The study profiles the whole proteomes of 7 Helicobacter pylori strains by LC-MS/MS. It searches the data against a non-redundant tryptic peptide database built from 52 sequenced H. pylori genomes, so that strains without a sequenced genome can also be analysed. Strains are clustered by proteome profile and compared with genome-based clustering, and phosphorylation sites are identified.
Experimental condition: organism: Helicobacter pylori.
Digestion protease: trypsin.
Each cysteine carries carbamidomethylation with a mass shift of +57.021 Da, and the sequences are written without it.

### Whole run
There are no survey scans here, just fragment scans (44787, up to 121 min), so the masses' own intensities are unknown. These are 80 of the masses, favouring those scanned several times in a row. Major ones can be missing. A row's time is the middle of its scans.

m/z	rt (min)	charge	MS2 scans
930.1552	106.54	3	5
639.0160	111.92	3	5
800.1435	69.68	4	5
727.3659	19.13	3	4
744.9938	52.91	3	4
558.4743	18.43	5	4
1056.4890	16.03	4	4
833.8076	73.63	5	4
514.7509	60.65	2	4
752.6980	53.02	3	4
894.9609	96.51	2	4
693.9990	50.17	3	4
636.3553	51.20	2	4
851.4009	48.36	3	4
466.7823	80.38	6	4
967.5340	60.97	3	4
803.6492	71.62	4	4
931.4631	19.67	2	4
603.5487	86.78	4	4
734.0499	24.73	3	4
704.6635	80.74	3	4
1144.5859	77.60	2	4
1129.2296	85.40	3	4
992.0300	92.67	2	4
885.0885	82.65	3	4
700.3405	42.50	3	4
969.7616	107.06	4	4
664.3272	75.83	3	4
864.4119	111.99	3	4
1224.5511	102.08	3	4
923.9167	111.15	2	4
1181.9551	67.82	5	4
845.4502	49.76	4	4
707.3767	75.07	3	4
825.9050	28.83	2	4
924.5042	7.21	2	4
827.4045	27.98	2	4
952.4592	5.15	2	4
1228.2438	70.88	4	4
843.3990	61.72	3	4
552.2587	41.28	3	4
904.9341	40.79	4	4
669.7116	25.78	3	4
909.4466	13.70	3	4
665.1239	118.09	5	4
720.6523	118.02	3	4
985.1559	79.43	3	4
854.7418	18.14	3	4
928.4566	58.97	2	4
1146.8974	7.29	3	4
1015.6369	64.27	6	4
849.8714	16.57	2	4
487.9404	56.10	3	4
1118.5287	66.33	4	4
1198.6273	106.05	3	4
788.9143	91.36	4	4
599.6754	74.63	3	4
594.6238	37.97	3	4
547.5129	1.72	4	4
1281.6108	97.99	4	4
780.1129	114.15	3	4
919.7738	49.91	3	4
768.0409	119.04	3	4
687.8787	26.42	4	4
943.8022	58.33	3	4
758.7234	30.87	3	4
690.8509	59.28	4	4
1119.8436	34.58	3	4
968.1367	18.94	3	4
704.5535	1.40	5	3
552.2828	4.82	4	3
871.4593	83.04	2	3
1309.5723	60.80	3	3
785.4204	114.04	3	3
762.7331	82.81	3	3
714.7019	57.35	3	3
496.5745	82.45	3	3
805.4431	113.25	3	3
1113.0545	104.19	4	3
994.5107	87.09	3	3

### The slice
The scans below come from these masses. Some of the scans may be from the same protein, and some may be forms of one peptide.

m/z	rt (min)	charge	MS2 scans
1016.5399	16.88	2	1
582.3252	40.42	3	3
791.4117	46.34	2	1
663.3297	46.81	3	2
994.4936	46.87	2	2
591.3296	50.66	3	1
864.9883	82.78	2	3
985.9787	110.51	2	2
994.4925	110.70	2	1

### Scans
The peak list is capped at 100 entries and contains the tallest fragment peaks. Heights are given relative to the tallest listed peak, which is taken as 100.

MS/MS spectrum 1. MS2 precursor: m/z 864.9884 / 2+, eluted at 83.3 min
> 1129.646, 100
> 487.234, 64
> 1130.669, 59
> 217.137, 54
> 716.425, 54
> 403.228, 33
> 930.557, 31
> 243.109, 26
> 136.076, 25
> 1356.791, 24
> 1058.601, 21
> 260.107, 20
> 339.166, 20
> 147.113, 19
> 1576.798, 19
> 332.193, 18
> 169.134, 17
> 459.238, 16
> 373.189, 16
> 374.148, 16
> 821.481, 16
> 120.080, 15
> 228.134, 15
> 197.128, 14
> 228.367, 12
Fragment ions: 147.113 y1 | 217.137 a2 | 228.134 int. NI | 243.109 int. QN | 260.107 int. MQ | 332.193 y3 | 373.189 b3 | 374.148 int. MQN | 403.228 y4 | 459.238 a4 | 487.234 b4 | 716.425 y7 | 930.557 y9 | 1058.601 y10 | 1129.646 y11 | 1356.791 y13
Best candidate: IMQNIAQTISLIAGQK
Estimated confidence: secure, 99%

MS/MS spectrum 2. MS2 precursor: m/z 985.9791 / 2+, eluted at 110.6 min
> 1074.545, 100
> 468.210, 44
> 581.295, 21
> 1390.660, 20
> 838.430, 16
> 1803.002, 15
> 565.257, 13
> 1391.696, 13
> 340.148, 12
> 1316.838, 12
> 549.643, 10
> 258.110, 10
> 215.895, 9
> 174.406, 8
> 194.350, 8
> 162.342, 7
Fragment ions: 258.110 int. EQ | 340.148 b3 | 468.210 b4 | 565.257 y4 | 581.295 b5 | 1074.545 y9 | 1390.660 y12
Best candidate: [Gln->pyro-Glu]-QVEQICGVPEALVCVMR
Estimated confidence: probable, 90%

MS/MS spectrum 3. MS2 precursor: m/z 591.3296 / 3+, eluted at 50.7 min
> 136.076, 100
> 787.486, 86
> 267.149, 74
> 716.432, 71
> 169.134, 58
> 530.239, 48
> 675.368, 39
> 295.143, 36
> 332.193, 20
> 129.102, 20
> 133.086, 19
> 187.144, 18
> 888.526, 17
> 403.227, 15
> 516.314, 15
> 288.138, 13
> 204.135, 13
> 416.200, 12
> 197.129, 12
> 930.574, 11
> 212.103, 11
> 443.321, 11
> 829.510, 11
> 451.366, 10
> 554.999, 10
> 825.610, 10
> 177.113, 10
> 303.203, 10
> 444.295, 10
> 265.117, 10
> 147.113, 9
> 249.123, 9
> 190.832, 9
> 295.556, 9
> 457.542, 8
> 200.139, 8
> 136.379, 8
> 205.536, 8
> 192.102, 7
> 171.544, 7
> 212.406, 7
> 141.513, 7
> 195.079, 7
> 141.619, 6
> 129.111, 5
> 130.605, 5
Compared with scan 1, the neutral mass is about 43.00 Da heavier. The peaks in common include that scan's y1, y3, y4, y7 and y9. Moved by the same mass: scan 1's b3 to 416.200, b4 to 530.239.
Fragment ions: 129.102 a1 | 147.113 y1 | 288.138 b2 | 332.193 y3 | 403.227 y4 | 416.200 b3 | 516.314 y5 | 530.239 b4 | 716.432 y7 | 829.510 y8 | 930.574 y9
Best candidate: [Carbamyl]-IMQNIAQTISLIAGQK
Estimated confidence: probable, 90%

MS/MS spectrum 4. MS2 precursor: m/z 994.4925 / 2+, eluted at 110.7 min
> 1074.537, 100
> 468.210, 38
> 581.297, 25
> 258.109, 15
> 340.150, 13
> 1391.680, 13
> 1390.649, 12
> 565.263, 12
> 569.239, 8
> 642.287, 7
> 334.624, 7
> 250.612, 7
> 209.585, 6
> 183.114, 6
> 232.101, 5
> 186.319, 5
Against scan 2, the neutral mass is about 17.03 Da heavier. Recurring here: that scan's y4, y9 and y12.
Fragment ions: 258.109 int. EQ | 340.150 b3-NH3 | 468.210 b4-NH3 | 565.263 y4 | 581.297 b5-NH3 | 1074.537 y9 | 1390.649 y12
Best candidate: QVEQICGVPEALVCVMR
Estimated confidence: uncertain, 60%
Close rivals: anything else, uncertain, 40%

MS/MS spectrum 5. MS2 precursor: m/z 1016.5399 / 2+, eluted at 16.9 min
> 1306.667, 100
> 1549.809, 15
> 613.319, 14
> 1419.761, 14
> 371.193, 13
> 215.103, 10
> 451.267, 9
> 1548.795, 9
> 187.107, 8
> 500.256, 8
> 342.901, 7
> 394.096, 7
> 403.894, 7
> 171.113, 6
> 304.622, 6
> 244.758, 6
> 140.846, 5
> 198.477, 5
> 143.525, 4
Fragment ions: 171.113 int. GI | 187.107 a2 | 215.103 b2 | 371.193 b4 | 451.267 y3 | 613.319 b6 | 1306.667 y11 | 1419.761 y12 | 1548.795 y13 | 1549.809 y13 iso1
Best candidate: DVVGIEIPNSQSQTIYLR
Estimated confidence: probable, 90%

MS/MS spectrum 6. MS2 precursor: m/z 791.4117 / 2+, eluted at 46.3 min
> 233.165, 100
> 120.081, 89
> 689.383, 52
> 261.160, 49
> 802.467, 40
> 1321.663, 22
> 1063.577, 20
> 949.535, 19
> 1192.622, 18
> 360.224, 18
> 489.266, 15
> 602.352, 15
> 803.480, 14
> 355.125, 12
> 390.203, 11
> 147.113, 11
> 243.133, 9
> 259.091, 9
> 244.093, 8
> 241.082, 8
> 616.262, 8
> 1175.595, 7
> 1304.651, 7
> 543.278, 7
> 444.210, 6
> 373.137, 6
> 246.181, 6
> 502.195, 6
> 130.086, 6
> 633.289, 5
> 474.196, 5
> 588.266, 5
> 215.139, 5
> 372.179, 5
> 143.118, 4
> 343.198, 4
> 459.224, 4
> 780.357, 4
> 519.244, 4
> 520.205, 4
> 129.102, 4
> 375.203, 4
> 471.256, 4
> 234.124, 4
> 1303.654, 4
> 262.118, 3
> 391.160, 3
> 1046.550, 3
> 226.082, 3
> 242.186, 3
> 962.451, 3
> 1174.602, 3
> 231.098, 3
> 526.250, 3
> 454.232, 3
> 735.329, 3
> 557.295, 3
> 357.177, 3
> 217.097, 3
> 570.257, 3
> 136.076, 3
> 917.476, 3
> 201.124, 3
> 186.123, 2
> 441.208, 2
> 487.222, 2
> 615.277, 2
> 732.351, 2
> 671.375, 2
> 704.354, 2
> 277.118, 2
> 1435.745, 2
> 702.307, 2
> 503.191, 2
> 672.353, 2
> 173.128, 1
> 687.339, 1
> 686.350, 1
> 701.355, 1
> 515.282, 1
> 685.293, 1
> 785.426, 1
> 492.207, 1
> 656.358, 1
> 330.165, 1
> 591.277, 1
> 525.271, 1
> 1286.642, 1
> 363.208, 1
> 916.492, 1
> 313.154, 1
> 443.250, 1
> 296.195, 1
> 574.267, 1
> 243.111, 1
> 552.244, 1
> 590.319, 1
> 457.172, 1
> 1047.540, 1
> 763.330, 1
Fragment ions: 120.081 F immonium | 129.102 y1-H2O | 130.086 y1-NH3 | 147.113 y1 | 173.128 int. LS-CO | 201.124 int. LS | 215.139 int. LE-CO | 226.082 int. EN-H2O | 231.098 int. EE-CO | 233.165 a2 | 234.124 int. NF-CO | 241.082 int. EE-H2O | 243.133 int. LE | 244.093 int. EN | 246.181 y2 | 259.091 int. EE | 261.160 b2 | 262.118 int. NF | 330.165 int. SLE | 343.198 y3-NH3 | 355.125 int. EEN-H2O | 357.177 int. LEN | 360.224 y3 | 372.179 int. LEE | 373.137 int. EEN | 375.203 int. NFL | 390.203 b3 | 391.160 int. ENF | 443.250 int. LSLE | 444.210 int. SLEN | 471.256 y4-H2O | 489.266 y4 | 519.244 b4 | 520.205 int. EENF | 602.352 y5 | 615.277 b5-H2O | 616.262 b5-NH3 | 633.289 b5 | 671.375 y6-H2O | 672.353 y6-NH3 | 689.383 y6 | 763.330 b6-NH3 | 780.357 b6 | 802.467 y7 | 949.535 y8 | 1046.550 y9-NH3 | 1063.577 y9 | 1174.602 y10-H2O | 1175.595 y10-NH3 | 1192.622 y10 | 1303.654 y11-H2O | 1321.663 y11
Best candidate: FLEENFLSLENVK
Estimated confidence: secure, 99%

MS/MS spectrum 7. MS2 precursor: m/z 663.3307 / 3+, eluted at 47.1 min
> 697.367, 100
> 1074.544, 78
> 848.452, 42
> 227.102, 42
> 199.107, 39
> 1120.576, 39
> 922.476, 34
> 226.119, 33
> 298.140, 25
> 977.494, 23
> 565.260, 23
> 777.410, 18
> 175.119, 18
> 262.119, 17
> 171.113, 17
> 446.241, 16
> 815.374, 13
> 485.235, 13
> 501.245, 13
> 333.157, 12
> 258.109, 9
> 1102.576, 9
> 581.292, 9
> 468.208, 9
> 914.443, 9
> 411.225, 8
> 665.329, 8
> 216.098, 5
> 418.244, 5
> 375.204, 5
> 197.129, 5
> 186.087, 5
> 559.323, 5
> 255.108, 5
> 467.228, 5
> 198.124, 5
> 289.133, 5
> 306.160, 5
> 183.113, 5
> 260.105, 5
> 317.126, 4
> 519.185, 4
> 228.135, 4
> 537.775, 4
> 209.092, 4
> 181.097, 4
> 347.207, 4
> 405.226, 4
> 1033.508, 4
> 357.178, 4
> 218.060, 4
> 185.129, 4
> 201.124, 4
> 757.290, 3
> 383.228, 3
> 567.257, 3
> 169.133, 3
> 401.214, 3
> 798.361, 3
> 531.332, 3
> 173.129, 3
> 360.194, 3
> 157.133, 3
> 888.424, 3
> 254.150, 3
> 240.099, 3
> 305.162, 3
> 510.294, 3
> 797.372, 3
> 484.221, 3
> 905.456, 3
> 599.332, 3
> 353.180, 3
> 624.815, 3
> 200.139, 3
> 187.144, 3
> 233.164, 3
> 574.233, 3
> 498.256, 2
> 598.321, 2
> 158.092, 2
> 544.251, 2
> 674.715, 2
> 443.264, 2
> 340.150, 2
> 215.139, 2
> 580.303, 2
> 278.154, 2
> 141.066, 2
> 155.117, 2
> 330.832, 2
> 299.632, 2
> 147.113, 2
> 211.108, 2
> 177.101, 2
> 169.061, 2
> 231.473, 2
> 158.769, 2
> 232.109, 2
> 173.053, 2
Relative to scan 2, the neutral mass is about 17.03 Da heavier. Recurring here: scan 2's y4 and y9. Moved by the same mass: that scan's b3 to 357.178, b4 to 485.235, b5 to 598.321.
Fragment ions: 158.092 y1-NH3 | 175.119 y1 | 200.139 a2 | 211.108 b2-NH3 | 228.135 b2 | 254.150 int. GVP | 289.133 y2-NH3 | 298.140 int. PEA | 306.160 y2 | 317.126 int. CGV | 340.150 b3-NH3 | 357.178 b3 | 405.226 y3 | 411.225 int. PEAL | 467.228 b4-H2O | 468.208 b4-NH3 | 485.235 b4 | 510.294 int. PEALV | 537.775 y9^2 | 565.260 y4 | 581.292 b5-NH3 | 598.321 b5 | 777.410 y6 | 797.372 b7-H2O | 815.374 b7 | 848.452 y7 | 914.443 b8 | 977.494 y8 | 1074.544 y9
Best candidate: QVEQICGVPEALVCVMR
Estimated confidence: secure, 99%
Likely interfering peptide: GGFIALSQMGDANASIPTPQPVYYR, charge 4, m/z 664.08; its peaks: 262.119 b3 | 375.204 b4 | 446.241 b5 | 501.245 y3 | 559.323 b6 | 697.367 y5 | 905.456 b9 | 922.476 y7 | 1120.576 y9

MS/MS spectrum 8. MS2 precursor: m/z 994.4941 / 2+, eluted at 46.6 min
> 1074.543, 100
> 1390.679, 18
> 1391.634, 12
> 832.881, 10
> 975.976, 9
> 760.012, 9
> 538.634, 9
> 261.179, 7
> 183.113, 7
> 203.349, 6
Fragment ions: 1074.543 y9 | 1390.679 y12
Best candidate: QVEQICGVPEALVCVMR
Estimated confidence: uncertain, 60%
Close rivals: anything else, uncertain, 40%

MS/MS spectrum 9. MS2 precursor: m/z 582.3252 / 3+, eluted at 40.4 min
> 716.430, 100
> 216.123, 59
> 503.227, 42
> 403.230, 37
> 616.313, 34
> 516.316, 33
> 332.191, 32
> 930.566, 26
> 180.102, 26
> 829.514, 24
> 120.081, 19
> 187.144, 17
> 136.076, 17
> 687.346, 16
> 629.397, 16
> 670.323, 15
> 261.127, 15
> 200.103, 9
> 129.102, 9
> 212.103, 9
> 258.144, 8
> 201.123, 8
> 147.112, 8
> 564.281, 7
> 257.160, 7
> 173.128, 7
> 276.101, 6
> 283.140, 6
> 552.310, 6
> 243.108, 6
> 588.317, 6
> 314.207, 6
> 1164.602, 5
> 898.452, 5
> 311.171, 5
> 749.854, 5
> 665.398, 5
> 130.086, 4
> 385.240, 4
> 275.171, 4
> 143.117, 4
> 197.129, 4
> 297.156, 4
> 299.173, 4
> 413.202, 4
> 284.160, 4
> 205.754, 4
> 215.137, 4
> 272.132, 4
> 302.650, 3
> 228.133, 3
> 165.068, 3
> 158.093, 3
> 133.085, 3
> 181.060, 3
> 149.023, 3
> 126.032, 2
Against scan 1, the neutral mass is about 15.99 Da heavier. Recurring here: scan 1's y1, y3, y4, y7 and y9. Moved by the same mass: scan 1's b4 to 503.227.
Fragment ions: 129.102 y1-H2O | 130.086 y1-NH3 | 147.112 y1 | 173.128 int. IS-CO | 187.144 int. TI-CO | 197.129 b2-CH4SO | 200.103 int. AQ | 201.123 int. IS | 215.137 int. TI | 228.133 int. NI | 243.108 int. QN | 257.160 y2-H2O | 258.144 y2-NH3 | 261.127 b2 | 275.171 y2 | 276.101 int. M[Oxidation]Q | 299.173 int. NIA | 314.207 int. ISL | 332.191 y3 | 403.230 y4 | 503.227 b4 | 516.316 y5 | 552.310 b5-CH4SO | 588.317 a5 | 616.313 b5 | 629.397 y6 | 670.323 b6-NH3 | 687.346 b6 | 716.430 y7 | 829.514 y8 | 898.452 b8-H2O | 930.566 y9
Best candidate: IM[Oxidation]QNIAQTISLIAGQK
Estimated confidence: secure, 99%

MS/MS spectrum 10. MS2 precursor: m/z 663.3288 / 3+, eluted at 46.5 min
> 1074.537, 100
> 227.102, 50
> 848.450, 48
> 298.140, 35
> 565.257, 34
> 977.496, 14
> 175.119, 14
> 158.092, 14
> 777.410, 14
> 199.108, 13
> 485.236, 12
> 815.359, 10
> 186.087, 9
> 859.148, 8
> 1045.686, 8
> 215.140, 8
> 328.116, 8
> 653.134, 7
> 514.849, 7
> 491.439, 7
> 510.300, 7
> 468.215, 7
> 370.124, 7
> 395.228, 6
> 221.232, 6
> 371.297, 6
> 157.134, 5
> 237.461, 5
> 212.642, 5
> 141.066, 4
The same precursor as scan 7. The peaks in common include scan 7's b4, b7, y1, y4, y6, y7, y8 and y9.
Fragment ions: 158.092 y1-NH3 | 175.119 y1 | 199.108 int. PE-CO | 227.102 int. PE | 298.140 int. PEA | 468.215 b4-NH3 | 485.236 b4 | 565.257 y4 | 777.410 y6 | 815.359 b7 | 848.450 y7 | 977.496 y8 | 1074.537 y9
Best candidate: QVEQICGVPEALVCVMR
Estimated confidence: secure, 99%

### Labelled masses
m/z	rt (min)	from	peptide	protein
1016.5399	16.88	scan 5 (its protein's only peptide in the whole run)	DVVGIEIPNSQSQTIYLR	DNA translocase FtsK (A0A7K1NYN7) (rests on one peptide)
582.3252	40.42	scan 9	IM[Oxidation]QNIAQTISLIAGQK	rplE
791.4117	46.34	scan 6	FLEENFLSLENVK	fbp
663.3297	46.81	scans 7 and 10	QVEQICGVPEALVCVMR	a variant or close relative of Nicotinate phosphoribosyltransferase (A0A1Q9J9U5)
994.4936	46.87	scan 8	QVEQICGVPEALVCVMR (uncertain)	a variant or close relative of Nicotinate phosphoribosyltransferase (A0A1Q9J9U5), if the peptide is right
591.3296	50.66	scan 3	[Carbamyl]-IMQNIAQTISLIAGQK	rplE
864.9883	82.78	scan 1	IMQNIAQTISLIAGQK	rplE
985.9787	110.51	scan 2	[Gln->pyro-Glu]-QVEQICGVPEALVCVMR	a variant or close relative of Nicotinate phosphoribosyltransferase (A0A1Q9J9U5)
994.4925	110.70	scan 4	QVEQICGVPEALVCVMR (uncertain)	a variant or close relative of Nicotinate phosphoribosyltransferase (A0A1Q9J9U5), if the peptide is right